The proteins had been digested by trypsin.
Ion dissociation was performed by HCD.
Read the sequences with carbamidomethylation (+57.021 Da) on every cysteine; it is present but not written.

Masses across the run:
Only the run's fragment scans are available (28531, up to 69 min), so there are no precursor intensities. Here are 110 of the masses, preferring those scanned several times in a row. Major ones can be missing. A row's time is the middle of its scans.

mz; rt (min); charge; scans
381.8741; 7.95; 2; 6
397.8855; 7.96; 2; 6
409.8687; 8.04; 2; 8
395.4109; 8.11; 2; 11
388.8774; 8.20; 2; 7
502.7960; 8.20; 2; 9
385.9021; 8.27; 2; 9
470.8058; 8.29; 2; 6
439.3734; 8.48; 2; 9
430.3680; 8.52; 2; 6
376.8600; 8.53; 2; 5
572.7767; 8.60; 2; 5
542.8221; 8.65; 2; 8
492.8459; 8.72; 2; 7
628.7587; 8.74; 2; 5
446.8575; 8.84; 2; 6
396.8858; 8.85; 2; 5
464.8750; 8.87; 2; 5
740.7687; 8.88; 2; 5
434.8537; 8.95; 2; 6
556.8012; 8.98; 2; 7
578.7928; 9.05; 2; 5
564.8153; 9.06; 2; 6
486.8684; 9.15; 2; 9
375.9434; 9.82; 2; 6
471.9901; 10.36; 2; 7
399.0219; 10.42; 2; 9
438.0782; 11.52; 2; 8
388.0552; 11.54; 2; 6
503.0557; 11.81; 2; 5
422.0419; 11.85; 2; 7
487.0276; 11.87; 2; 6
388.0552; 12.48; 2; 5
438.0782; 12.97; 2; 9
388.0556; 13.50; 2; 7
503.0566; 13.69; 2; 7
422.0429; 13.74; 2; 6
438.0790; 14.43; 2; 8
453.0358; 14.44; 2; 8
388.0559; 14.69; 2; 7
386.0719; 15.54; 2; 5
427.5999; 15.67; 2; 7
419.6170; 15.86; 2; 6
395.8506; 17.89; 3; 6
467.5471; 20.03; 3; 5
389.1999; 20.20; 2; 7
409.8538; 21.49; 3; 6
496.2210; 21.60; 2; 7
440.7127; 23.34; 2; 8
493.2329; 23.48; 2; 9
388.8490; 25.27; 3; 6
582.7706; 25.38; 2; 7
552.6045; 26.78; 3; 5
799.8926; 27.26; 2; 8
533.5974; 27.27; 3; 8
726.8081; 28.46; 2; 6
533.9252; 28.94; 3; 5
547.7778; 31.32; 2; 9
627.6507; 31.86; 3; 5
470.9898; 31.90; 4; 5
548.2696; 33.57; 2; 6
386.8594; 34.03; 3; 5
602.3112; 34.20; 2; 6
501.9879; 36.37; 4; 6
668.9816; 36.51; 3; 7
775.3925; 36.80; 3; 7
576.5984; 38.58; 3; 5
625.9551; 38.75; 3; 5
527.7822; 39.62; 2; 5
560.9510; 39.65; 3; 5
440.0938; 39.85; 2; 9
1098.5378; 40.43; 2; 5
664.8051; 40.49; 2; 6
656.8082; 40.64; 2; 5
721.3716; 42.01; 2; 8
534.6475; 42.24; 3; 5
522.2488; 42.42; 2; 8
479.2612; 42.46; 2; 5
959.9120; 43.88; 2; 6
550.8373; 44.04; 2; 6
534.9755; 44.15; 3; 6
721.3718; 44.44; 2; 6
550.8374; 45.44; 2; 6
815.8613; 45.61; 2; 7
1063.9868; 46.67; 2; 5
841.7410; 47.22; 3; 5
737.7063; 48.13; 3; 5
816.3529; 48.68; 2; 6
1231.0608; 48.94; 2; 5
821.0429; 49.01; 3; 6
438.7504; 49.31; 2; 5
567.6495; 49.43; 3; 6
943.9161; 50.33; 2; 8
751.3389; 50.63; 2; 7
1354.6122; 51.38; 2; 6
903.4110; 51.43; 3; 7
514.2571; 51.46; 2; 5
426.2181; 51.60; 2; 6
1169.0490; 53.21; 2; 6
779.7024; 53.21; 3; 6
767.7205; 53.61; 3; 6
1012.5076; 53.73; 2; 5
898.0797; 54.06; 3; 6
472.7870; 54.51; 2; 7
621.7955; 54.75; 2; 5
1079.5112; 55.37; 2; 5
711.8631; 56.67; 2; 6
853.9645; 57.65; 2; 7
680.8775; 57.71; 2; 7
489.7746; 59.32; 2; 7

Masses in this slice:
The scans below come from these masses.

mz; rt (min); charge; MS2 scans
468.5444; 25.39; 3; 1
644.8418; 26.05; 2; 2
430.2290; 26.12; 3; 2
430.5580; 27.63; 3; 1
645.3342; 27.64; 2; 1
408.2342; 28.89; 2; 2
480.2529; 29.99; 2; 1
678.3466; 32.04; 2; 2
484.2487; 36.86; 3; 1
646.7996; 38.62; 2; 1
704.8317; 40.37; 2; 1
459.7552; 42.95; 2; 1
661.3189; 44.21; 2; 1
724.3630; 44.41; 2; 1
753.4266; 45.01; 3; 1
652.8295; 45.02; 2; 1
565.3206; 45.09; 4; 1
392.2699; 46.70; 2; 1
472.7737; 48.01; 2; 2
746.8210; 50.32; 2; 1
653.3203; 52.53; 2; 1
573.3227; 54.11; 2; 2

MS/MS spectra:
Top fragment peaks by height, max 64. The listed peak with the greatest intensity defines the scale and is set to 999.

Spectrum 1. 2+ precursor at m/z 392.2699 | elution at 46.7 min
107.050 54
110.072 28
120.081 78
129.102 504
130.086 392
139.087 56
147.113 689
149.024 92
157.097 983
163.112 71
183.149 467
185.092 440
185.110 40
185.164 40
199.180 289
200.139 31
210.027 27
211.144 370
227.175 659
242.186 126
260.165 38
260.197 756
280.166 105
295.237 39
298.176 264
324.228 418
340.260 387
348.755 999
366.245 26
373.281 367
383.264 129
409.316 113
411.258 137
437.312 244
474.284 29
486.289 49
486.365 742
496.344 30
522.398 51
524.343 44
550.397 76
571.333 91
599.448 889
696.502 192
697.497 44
Proposed peptide: SPLLILK
Chance of being right: 95%
Peak identities:
129.10 → y1-H2O
130.09 → y1-NH3
147.11 → y1
157.10 → a2
183.15 → PL-CO internal
185.09 → b2
199.18 → LL-CO internal
211.14 → PL internal
227.18 → LL internal
242.19 → y2-H2O
260.20 → y2
280.17 → b3-H2O
298.18 → b3
324.23 → PLL internal
340.26 → LLI internal
348.76 → y6++
373.28 → y3
383.26 → prec-H2O++
411.26 → b4
437.31 → PLLI internal
486.37 → y4
524.34 → b5
550.40 → PLLIL internal
599.45 → y5
696.50 → y6

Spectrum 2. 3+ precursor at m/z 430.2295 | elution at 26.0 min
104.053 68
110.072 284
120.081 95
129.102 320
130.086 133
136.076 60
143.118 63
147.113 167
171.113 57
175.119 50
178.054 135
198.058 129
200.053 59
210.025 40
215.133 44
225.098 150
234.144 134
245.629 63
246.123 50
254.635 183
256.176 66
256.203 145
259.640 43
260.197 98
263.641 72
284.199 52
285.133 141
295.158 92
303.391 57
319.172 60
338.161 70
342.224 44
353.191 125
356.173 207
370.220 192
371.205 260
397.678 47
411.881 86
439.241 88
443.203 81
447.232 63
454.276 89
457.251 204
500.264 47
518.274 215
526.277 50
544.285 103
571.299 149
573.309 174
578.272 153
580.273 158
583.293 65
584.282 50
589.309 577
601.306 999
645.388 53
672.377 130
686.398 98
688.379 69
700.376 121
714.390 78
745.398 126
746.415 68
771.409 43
Proposed peptide: RVNSSGVAFHSK
Chance of being right: 99%
Peak identities:
110.07 → Imm-H
120.08 → b2-NH3++
129.10 → y1-H2O
130.09 → y1-NH3
143.12 → VA-CO internal
147.11 → y1
171.11 → VA internal
225.10 → HS internal
234.14 → y2
256.18 → b2
259.64 → y4++
263.64 → b5-H2O++
285.13 → FH internal
295.16 → y5++
342.22 → a3
353.19 → b3-NH3
356.17 → AFH internal
370.22 → b3
371.21 → y3
439.24 → b4-H2O
443.20 → AFHS internal
457.25 → b4
500.26 → y4-H2O
518.27 → y4
526.28 → b5-H2O
544.29 → b5
571.30 → y5-H2O
573.31 → a6
583.29 → b6-H2O
584.28 → b6-NH3
589.31 → y5
601.31 → b6
672.38 → a7
688.38 → y6
700.38 → b7
745.40 → y7
771.41 → b8

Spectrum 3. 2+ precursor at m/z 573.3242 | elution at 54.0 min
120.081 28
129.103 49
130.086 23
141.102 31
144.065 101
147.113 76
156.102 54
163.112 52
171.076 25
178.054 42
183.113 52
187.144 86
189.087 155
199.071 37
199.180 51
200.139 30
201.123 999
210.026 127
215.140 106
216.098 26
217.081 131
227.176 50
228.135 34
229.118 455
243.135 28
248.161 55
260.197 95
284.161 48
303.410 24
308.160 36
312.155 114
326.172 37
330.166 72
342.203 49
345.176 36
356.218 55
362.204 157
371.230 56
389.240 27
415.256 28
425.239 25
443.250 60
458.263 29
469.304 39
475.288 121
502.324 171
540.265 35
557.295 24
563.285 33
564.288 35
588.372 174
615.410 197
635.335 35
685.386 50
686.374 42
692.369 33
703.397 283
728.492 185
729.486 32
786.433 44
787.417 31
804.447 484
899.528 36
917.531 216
Proposed peptide: DIITN[Deamidated]LLNTK
Chance of being right: 99%
Peak identities:
129.10 → y1-H2O
130.09 → y1-NH3
147.11 → y1
187.14 → IT-CO internal
189.09 → TN[Deamidated]-CO internal
199.07 → TN[Deamidated]-H2O internal
199.18 → II-CO internal
200.14 → LN-CO internal
201.12 → a2
215.14 → IT internal
216.10 → NT internal
217.08 → TN[Deamidated] internal
227.18 → II internal
228.14 → LN internal
229.12 → b2
248.16 → y2
312.16 → ITN[Deamidated]-H2O internal
330.17 → ITN[Deamidated] internal
342.20 → b3
345.18 → y3-NH3
362.20 → y3
415.26 → a4
425.24 → b4-H2O
443.25 → b4
458.26 → y4-NH3
475.29 → y4
540.27 → b5-H2O
588.37 → y5
685.39 → y6-H2O
686.37 → y6-NH3
703.40 → y6
786.43 → y7-H2O
787.42 → y7-NH3
804.45 → y7
899.53 → y8-H2O
917.53 → y8

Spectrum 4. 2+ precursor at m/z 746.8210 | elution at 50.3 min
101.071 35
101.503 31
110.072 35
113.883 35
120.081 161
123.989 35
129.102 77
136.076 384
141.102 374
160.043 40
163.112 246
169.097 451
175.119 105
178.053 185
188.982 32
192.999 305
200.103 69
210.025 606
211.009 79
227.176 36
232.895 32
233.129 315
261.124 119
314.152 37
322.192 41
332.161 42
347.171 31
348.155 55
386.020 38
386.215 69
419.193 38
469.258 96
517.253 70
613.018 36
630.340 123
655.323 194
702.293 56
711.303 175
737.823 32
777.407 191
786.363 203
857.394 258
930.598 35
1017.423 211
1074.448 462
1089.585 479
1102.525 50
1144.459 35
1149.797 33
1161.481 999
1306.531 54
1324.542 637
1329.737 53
Proposed peptide: APYSGCAMGEFFR
Chance of being right: 99%
Peak identities:
120.08 → Imm-F
136.08 → Imm-Y
141.10 → a2
169.10 → b2
175.12 → y1
233.13 → PY-CO internal
261.12 → PY internal
314.15 → b3-H2O
322.19 → y2
332.16 → b3
348.16 → PYS internal
419.19 → b4
469.26 → y3
655.32 → y5
702.29 → y12-H2O++
711.30 → y12++
737.82 → prec-H2O++
786.36 → y6
857.39 → y7
1017.42 → y8
1074.45 → y9
1144.46 → y10-NH3
1161.48 → y10
1306.53 → y11-H2O
1324.54 → y11

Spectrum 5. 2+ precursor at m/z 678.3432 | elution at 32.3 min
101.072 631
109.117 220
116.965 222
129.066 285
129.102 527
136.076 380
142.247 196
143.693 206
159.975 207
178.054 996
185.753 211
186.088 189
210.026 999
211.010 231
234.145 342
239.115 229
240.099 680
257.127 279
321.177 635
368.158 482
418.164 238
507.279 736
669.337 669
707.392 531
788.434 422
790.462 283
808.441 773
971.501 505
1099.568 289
Proposed peptide: QQQYTTVSVSSK
Chance of being right: 99%
Peak identities:
101.07 → a1
129.10 → y1-H2O
136.08 → Imm-Y
234.15 → y2
239.12 → b2-H2O
240.10 → b2-NH3
257.13 → b2
321.18 → y3
368.16 → b3-NH3
507.28 → y5
669.34 → prec-H2O++
707.39 → y7
808.44 → y8
971.50 → y9
1099.57 → y10

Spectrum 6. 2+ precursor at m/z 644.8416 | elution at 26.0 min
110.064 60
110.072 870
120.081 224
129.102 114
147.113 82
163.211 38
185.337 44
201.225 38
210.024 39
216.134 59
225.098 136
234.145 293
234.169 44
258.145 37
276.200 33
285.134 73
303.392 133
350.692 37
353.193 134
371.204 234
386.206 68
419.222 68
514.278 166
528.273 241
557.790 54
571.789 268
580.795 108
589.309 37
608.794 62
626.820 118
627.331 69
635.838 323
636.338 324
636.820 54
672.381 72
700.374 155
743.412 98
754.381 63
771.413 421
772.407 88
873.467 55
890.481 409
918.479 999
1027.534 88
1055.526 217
The same neutral mass as scan 2, at another charge and at about the same time. The peaks in common include that scan's b7, b8, y1, y2, y3 and y5.
Proposed peptide: RVNSSGVAFHSK
Chance of being right: 90%
Peak identities:
110.07 → Imm-H
120.08 → Imm-F
129.10 → y1-H2O
147.11 → y1
216.13 → y2-H2O
225.10 → HS internal
234.15 → y2
285.13 → FH internal
350.69 → b7++
353.19 → b3-NH3
371.20 → y3
386.21 → b8++
528.27 → b10++
557.79 → y11-H2O++
571.79 → b11++
589.31 → y5
635.84 → prec-H2O++
636.34 → prec-H2O++ M+1
672.38 → a7
700.37 → b7
743.41 → a8
754.38 → b8-NH3
771.41 → b8
890.48 → a9
918.48 → b9

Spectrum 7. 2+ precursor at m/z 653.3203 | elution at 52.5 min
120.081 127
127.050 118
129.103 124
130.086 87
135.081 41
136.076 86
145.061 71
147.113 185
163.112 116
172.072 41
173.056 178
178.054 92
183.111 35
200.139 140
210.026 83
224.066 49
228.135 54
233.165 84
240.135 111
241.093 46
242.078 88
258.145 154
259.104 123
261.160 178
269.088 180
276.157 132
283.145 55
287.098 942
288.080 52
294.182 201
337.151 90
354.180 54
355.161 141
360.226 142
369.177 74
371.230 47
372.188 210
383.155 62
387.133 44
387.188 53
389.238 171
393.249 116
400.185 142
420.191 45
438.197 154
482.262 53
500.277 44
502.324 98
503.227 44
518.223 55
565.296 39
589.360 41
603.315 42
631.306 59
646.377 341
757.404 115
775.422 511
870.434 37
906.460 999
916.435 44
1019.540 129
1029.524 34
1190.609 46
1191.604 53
Proposed peptide: N[Deamidated]GNIMEGSLLEK
Chance of being right: 95%
Peak identities:
129.10 → y1-H2O
130.09 → y1-NH3
145.06 → a2
147.11 → y1
172.07 → GN internal
173.06 → b2
200.14 → NI-CO internal
228.14 → NI internal
258.15 → y2-H2O
259.10 → a3
269.09 → b3-H2O
276.16 → y2
287.10 → b3
371.23 → y3-H2O
372.19 → a4
383.16 → b4-NH3
387.19 → EGSL internal
389.24 → y3
400.19 → b4
502.32 → y4
589.36 → y5
646.38 → y6
757.40 → y7-H2O
775.42 → y7
906.46 → y8
1019.54 → y9
1190.61 → y11
1191.60 → y11 M+1

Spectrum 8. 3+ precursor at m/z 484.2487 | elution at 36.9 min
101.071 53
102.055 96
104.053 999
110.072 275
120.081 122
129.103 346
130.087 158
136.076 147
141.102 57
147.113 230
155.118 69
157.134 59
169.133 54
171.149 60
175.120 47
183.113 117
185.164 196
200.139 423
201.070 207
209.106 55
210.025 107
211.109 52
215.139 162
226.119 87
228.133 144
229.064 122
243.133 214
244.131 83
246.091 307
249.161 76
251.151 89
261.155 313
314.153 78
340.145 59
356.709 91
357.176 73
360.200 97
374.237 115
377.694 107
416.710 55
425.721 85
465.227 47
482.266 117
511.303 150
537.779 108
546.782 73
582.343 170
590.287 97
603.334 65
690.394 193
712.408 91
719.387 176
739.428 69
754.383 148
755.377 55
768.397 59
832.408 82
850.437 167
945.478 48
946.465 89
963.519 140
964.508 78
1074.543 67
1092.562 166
Proposed peptide: MNIELMHAHINK
Chance of being right: 99%
Peak identities:
102.06 → Imm-E
104.05 → Imm-M
110.07 → Imm-H
129.10 → y1-H2O
130.09 → y1-NH3
147.11 → y1
200.14 → NI-CO internal
215.14 → IE-CO internal
228.13 → NI internal
229.06 → b2-NH3
243.13 → IE internal
244.13 → y2-NH3
246.09 → b2
251.15 → HI internal
261.16 → y2
340.15 → MHA internal
357.18 → NIE internal
360.20 → y6++
374.24 → y3
425.72 → y7++
482.27 → y8++
511.30 → y4
537.78 → y9-H2O++
546.78 → y9++
582.34 → y5
603.33 → y10++
719.39 → y6
850.44 → y7
963.52 → y8
1074.54 → y9-H2O
1092.56 → y9

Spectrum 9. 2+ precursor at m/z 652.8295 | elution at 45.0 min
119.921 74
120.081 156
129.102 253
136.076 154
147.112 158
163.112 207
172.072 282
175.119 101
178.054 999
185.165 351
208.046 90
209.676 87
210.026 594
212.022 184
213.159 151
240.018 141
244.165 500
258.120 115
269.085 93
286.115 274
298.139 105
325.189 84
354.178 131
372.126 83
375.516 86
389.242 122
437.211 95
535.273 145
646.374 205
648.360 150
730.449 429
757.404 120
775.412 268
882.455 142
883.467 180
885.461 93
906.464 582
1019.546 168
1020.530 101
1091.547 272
Relative to scan 7, this peptide measures about 0.98 Da lighter. Shared peaks include scan 7's y1, y3, y6, y7, y8 and y9. Shifted by that mass: scan 7's b2 to 172.07, b3 to 286.12.
Proposed peptide: NGNIMEGSLLEK
Chance of being right: 99%
Peak identities:
129.10 → y1-H2O
147.11 → y1
172.07 → b2
258.12 → a3
269.09 → b3-NH3
286.12 → b3
389.24 → y3
646.37 → y6
757.40 → y7-H2O
775.41 → y7
906.46 → y8
1019.55 → y9

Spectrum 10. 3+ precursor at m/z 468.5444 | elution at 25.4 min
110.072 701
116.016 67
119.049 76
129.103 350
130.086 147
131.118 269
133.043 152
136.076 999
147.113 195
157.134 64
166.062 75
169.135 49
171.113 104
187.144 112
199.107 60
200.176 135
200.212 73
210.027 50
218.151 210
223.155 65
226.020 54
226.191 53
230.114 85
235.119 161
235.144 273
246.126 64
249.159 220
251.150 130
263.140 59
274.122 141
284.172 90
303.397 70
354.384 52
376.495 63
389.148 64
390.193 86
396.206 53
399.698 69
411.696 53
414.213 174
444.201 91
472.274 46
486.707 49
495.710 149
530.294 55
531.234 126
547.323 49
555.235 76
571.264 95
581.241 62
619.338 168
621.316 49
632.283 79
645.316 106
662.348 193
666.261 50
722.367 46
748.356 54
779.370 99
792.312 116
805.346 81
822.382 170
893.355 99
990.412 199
Proposed peptide: YLHPTCTSCHK
Chance of being right: 99%
Peak identities:
110.07 → Imm-H
129.10 → y1-H2O
130.09 → y1-NH3
133.04 → Imm-C(cam)
136.08 → Imm-Y
147.11 → y1
171.11 → PT-CO internal
199.11 → PT internal
223.16 → LH-CO internal
235.12 → HP internal
249.16 → a2
251.15 → LH internal
284.17 → y2
376.50 → y9+++
396.21 → b3-H2O
414.21 → b3
444.20 → y3
486.71 → y8-H2O++
495.71 → y8++
531.23 → y4
555.24 → y9-H2O++
632.28 → y5
792.31 → y6
893.36 → y7
990.41 → y8

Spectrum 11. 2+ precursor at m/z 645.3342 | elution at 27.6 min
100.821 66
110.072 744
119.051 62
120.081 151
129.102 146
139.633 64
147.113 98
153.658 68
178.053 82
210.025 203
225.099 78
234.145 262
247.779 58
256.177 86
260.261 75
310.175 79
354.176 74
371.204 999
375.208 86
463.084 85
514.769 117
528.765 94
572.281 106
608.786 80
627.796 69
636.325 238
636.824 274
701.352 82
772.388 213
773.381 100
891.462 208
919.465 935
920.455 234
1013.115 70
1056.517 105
Proposed peptide: no confident match

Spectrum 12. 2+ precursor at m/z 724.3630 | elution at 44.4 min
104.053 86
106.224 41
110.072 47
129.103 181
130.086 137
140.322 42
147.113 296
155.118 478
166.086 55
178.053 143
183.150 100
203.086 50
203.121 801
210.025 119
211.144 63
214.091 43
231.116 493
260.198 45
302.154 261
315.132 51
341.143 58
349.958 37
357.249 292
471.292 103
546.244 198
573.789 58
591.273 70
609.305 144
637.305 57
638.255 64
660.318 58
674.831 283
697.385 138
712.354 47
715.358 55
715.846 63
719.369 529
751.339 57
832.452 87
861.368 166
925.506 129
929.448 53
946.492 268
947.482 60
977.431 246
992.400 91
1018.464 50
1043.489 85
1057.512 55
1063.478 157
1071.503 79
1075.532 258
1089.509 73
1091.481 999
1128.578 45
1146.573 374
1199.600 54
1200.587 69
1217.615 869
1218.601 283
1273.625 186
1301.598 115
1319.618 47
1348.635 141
Proposed peptide: VMAAENIPENPLK and a sodium ion in place of a proton (+21.982 Da), position not fixed by the fragments
Chance of being right: 90%
Peak identities:
104.05 → Imm-M
129.10 → y1-H2O
130.09 → y1-NH3
147.11 → y1
183.15 → IP-CO internal
203.09 → MA internal
203.12 → a2
211.14 → IP internal
231.12 → b2
260.20 → y2
302.15 → b3
315.13 → AEN internal
357.25 → y3
471.29 → y4
573.79 → y10++
609.31 → y11++
674.83 → y12++
715.36 → prec-H2O++
715.85 → prec-NH3++
719.37 → y6
832.45 → y7
946.49 → y8
977.43 → b9
1057.51 → y9-H2O
1063.48 → a10
1075.53 → y9
1091.48 → b10
1128.58 → y10-H2O
1146.57 → y10
1199.60 → y11-H2O
1200.59 → y11-NH3
1217.62 → y11
1273.63 → a12
1301.60 → b12
1348.64 → y12

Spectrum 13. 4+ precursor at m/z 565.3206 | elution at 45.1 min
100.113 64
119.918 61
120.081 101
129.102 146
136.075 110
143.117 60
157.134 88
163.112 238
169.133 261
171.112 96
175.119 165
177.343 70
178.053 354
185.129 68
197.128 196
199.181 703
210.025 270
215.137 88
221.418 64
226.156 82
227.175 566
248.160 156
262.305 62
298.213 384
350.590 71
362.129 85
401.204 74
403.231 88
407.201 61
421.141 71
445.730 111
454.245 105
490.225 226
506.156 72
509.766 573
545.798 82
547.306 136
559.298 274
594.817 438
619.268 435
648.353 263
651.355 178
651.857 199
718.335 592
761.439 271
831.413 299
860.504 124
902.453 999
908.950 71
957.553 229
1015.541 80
Proposed peptide: KPHHIGGYQVALPVLTGLETK
Chance of being right: 99%
Peak identities:
129.10 → y1-H2O
136.08 → Imm-Y
226.16 → b2
248.16 → y2
401.20 → TGLE internal
445.73 → b8++
509.77 → b9++
547.31 → y5
559.30 → b10++
594.82 → b11++
648.35 → y6
651.36 → b12++
651.86 → b12++ M+1
761.44 → y7
860.50 → y8
957.55 → y9
Likely co-fragmented peptide: LLALVEGEER, 2+, precursor 564.82. Ions: y1 175.12, b2 227.18, b3 298.21, y4 490.23, y5 619.27, y6 718.34, y7 831.41, y8 902.45, y9 1015.54

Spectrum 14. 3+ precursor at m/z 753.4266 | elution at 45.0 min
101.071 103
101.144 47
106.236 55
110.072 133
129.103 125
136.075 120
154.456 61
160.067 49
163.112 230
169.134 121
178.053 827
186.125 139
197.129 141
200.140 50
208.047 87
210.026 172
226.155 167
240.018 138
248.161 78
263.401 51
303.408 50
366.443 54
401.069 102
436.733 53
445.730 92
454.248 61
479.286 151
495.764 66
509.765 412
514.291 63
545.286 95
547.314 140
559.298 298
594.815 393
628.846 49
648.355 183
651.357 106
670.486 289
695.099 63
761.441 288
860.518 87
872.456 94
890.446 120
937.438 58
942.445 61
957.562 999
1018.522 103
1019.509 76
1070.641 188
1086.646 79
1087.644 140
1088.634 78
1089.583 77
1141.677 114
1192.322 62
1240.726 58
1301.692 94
The same neutral mass as scan 13, at another charge and at about the same time. Recurring here: scan 13's b11++, b12++, y2, y5, y6, y7, y8 and y9.
Proposed peptide: KPHHIGGYQVALPVLTGLETK
Chance of being right: 99%
Peak identities:
101.07 → Imm-Q
110.07 → Imm-H
129.10 → y1-H2O
136.08 → Imm-Y
169.13 → PV-CO internal
197.13 → PV internal
226.16 → b2
248.16 → y2
436.73 → b8-H2O++
445.73 → b8++
479.29 → y9++
509.77 → b9++
547.31 → y5
559.30 → b10++
594.82 → b11++
648.36 → y6
651.36 → b12++
761.44 → y7
860.52 → y8
872.46 → b8-H2O
890.45 → b8
957.56 → y9
1018.52 → b9
1070.64 → y10
1141.68 → y11
1301.69 → b12

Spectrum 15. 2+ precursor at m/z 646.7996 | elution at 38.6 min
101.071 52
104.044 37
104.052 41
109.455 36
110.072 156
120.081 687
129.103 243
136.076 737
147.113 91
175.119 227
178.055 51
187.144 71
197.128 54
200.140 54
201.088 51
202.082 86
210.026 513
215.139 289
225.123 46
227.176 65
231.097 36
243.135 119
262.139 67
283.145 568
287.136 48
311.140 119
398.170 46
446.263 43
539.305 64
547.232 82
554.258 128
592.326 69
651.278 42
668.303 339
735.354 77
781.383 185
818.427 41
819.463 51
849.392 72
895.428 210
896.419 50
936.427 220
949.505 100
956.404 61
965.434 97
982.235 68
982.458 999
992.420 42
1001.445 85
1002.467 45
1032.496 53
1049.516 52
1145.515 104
Proposed peptide: FYSNINSYER
Chance of being right: 99%
Peak identities:
120.08 → Imm-F
136.08 → Imm-Y
175.12 → y1
202.08 → SN internal
283.15 → a2
287.14 → y2-NH3
311.14 → b2
398.17 → b3
554.26 → y4
651.28 → y5-NH3
668.30 → y5
781.38 → y6
895.43 → y7
965.43 → y8-NH3
982.46 → y8
1145.52 → y9

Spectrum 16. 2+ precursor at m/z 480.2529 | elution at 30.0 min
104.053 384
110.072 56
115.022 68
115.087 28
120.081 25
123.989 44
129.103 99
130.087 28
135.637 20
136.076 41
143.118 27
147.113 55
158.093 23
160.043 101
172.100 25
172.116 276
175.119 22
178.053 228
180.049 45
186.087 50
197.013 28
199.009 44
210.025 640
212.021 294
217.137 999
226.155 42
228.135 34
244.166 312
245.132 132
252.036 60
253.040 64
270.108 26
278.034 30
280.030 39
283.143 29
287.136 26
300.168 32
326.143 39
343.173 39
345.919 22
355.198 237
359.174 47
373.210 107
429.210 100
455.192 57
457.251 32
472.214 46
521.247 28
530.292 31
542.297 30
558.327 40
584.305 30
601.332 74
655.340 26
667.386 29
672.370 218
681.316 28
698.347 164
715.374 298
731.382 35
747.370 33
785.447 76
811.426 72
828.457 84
Proposed peptide: MLNAR[Deamidated]EPK
Chance of being right: 90%
Peak identities:
104.05 → Imm-M
129.10 → y1-H2O
130.09 → y1-NH3
147.11 → y1
158.09 → NA-CO internal
186.09 → NA internal
217.14 → a2
226.16 → y2-H2O
228.14 → LN internal
244.17 → y2
245.13 → b2
287.14 → R[Deamidated]E internal
343.17 → NAR[Deamidated] internal
355.20 → y3-H2O
359.17 → b3
373.21 → y3
472.21 → NAR[Deamidated]E internal
530.29 → y4
584.31 → y5-NH3
601.33 → y5
698.35 → y6-NH3
715.37 → y6
811.43 → y7-NH3
828.46 → y7

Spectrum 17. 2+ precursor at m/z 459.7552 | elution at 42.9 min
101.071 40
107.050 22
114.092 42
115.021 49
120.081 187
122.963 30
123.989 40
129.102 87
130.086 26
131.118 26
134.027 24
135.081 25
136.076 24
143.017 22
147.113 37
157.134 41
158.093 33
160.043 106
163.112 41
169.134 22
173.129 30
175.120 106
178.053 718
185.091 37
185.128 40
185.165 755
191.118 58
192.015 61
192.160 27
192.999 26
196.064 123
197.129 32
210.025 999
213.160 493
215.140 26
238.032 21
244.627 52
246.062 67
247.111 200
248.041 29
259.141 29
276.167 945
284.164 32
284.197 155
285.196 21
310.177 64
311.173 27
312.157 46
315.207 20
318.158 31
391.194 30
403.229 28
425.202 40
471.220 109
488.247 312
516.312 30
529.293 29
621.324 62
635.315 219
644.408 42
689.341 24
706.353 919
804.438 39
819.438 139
Proposed peptide: VLAFPDTR
Chance of being right: 99%
Peak identities:
120.08 → Imm-F
157.13 → LA-CO internal
158.09 → y1-NH3
175.12 → y1
185.13 → LA internal
185.17 → a2
213.16 → b2
244.63 → y4++
259.14 → y2-NH3
276.17 → y2
284.20 → b3
318.16 → y5++
391.19 → y3
471.22 → y4-NH3
488.25 → y4
635.32 → y5
706.35 → y6
819.44 → y7

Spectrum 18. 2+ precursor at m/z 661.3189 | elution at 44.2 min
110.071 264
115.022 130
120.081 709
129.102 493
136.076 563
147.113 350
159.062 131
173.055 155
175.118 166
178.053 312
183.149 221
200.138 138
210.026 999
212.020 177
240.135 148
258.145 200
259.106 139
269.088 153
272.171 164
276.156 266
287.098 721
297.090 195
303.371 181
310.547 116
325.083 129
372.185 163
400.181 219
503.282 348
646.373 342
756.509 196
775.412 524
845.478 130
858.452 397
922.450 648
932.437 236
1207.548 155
Against scan 7, this peptide measures about 16.00 Da heavier. Shared peaks include that scan's b2, b3, b4, y1, y2, y6 and y7. Shifted by that mass: that scan's y8 to 922.45.
Proposed peptide: N[Deamidated]GNIM[Oxidation]EGSLLEK
Chance of being right: 98%
Peak identities:
129.10 → y1-H2O
147.11 → y1
173.06 → b2
258.15 → y2-H2O
259.11 → a3
269.09 → b3-H2O
276.16 → y2
287.10 → b3
372.19 → a4
400.18 → b4
646.37 → y6
775.41 → y7
858.45 → y8-CH4SO
922.45 → y8

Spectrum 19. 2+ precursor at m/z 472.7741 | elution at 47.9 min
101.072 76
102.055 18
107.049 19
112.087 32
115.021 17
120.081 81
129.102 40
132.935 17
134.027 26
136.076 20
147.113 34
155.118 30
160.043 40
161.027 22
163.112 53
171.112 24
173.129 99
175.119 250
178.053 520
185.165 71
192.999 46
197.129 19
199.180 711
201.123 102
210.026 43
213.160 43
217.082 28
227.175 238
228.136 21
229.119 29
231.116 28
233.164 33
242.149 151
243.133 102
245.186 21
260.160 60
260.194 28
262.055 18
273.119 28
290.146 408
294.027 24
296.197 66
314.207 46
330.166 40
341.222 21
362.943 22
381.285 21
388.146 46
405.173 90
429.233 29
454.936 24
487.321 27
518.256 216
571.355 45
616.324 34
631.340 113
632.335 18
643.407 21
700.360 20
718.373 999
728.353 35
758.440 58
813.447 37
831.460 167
Proposed peptide: LLSLIDDR
Chance of being right: 99%
Peak identities:
112.09 → Imm-R-NH3
173.13 → LS-CO internal
175.12 → y1
199.18 → a2
201.12 → LS internal
227.18 → b2
229.12 → ID internal
273.12 → y2-NH3
290.15 → y2
296.20 → b3-H2O
314.21 → b3
388.15 → y3-NH3
405.17 → y3
429.23 → SLID internal
518.26 → y4
631.34 → y5
700.36 → y6-H2O
718.37 → y6
813.45 → y7-H2O
831.46 → y7

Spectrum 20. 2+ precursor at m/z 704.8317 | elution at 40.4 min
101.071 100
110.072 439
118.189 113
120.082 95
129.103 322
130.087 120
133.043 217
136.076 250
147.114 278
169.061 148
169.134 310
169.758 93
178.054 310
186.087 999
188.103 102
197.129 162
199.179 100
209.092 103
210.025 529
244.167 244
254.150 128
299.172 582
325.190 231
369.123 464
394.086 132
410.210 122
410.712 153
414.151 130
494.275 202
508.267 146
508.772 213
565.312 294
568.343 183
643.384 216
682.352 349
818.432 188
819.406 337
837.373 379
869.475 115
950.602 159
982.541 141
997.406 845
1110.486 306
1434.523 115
Proposed peptide: ANLLCSSCDQLK
Chance of being right: 90%
Peak identities:
101.07 → Imm-Q
129.10 → y1-H2O
130.09 → y1-NH3
133.04 → Imm-C(cam)
147.11 → y1
169.06 → b2-NH3
186.09 → b2
299.17 → b3
837.37 → y7
997.41 → y8
1110.49 → y9

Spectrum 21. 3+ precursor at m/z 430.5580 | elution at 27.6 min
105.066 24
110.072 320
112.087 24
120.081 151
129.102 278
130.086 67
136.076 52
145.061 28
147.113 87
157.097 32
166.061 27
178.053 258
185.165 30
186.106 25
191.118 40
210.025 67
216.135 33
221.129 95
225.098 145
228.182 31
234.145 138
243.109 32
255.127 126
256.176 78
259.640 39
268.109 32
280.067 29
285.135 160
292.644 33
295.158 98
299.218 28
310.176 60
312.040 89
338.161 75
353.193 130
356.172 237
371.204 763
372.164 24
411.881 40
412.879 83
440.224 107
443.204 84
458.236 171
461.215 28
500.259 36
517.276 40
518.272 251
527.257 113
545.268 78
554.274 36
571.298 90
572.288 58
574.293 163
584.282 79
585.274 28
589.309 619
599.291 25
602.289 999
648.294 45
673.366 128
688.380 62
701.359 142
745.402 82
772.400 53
Compared with scan 6, this peptide measures about 0.98 Da heavier. Shared peaks include scan 6's y1, y2 and y5. Moved by the same mass: that scan's b7 to 701.36, b8 to 772.40.
Proposed peptide: RVN[Deamidated]SSGVAFHSK
Chance of being right: 95%
Peak identities:
110.07 → Imm-H
112.09 → Imm-R-NH3
120.08 → b2-NH3++
129.10 → y1-H2O
130.09 → y1-NH3
145.06 → SG internal
147.11 → y1
157.10 → GV internal
186.11 → b3++
216.14 → y2-H2O
225.10 → HS internal
228.18 → a2
234.15 → y2
256.18 → b2
259.64 → y4++
285.14 → FH internal
292.64 → b6-H2O++
295.16 → y5++
353.19 → b3-H2O
356.17 → AFH internal
371.20 → b3
372.16 → FHS internal
440.22 → b4-H2O
443.20 → AFHS internal
458.24 → b4
500.26 → y4-H2O
517.28 → a5
518.27 → y4
527.26 → b5-H2O
545.27 → b5
571.30 → y5-H2O
574.29 → a6
584.28 → b6-H2O
589.31 → y5
602.29 → b6
673.37 → a7
688.38 → y6
701.36 → b7
745.40 → y7
772.40 → b8

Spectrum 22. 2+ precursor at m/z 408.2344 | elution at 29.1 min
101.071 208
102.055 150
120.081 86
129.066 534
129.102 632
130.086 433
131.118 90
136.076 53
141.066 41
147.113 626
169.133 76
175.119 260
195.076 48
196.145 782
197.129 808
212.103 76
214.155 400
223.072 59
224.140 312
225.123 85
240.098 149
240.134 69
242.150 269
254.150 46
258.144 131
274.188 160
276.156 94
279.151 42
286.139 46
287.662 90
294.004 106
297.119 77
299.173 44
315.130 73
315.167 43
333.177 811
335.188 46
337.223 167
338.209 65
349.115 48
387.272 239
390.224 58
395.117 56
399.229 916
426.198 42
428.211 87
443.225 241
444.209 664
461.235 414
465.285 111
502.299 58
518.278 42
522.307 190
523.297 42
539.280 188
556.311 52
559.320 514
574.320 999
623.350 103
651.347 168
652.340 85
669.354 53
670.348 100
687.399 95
Proposed peptide: QILQGEK
Chance of being right: 99%
Peak identities:
101.07 → a1
102.06 → Imm-E
129.10 → y1-H2O
130.09 → y1-NH3
147.11 → y1
214.16 → a2
224.14 → b2-H2O
225.12 → b2-NH3
242.15 → b2
258.14 → y2-H2O
276.16 → y2
279.15 → y5-NH3++
287.66 → y5++
297.12 → QGE-H2O internal
299.17 → LQG internal
315.13 → QGE internal
315.17 → y3-H2O
333.18 → y3
337.22 → b3-H2O
338.21 → b3-NH3
399.23 → prec-H2O++
428.21 → LQGE internal
443.23 → y4-H2O
444.21 → y4-NH3
461.24 → y4
465.29 → b4-H2O
522.31 → b5-H2O
556.31 → y5-H2O
574.32 → y5
651.35 → b6-H2O
669.35 → b6
687.40 → y6

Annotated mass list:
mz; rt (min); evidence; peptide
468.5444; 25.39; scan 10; YLHPTCTSCHK
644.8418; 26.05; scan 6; RVNSSGVAFHSK
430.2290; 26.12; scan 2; RVNSSGVAFHSK
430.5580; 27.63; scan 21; RVN[Deamidated]SSGVAFHSK
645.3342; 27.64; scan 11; unassigned
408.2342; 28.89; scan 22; QILQGEK
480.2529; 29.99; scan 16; MLNAR[Deamidated]EPK
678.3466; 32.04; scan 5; QQQYTTVSVSSK
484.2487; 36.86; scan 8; MNIELMHAHINK
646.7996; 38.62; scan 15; FYSNINSYER
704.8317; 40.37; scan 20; ANLLCSSCDQLK
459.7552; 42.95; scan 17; VLAFPDTR
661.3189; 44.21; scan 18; N[Deamidated]GNIM[Oxidation]EGSLLEK
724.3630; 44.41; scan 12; VMAAENIPENPLK + a sodium ion in place of a proton (+21.982 Da) (site open)
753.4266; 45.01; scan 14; KPHHIGGYQVALPVLTGLETK
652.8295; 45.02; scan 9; NGNIMEGSLLEK
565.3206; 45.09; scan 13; KPHHIGGYQVALPVLTGLETK
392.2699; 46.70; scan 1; SPLLILK
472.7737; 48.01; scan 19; LLSLIDDR
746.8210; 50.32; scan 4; APYSGCAMGEFFR
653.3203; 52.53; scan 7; N[Deamidated]GNIMEGSLLEK
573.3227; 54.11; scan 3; DIITN[Deamidated]LLNTK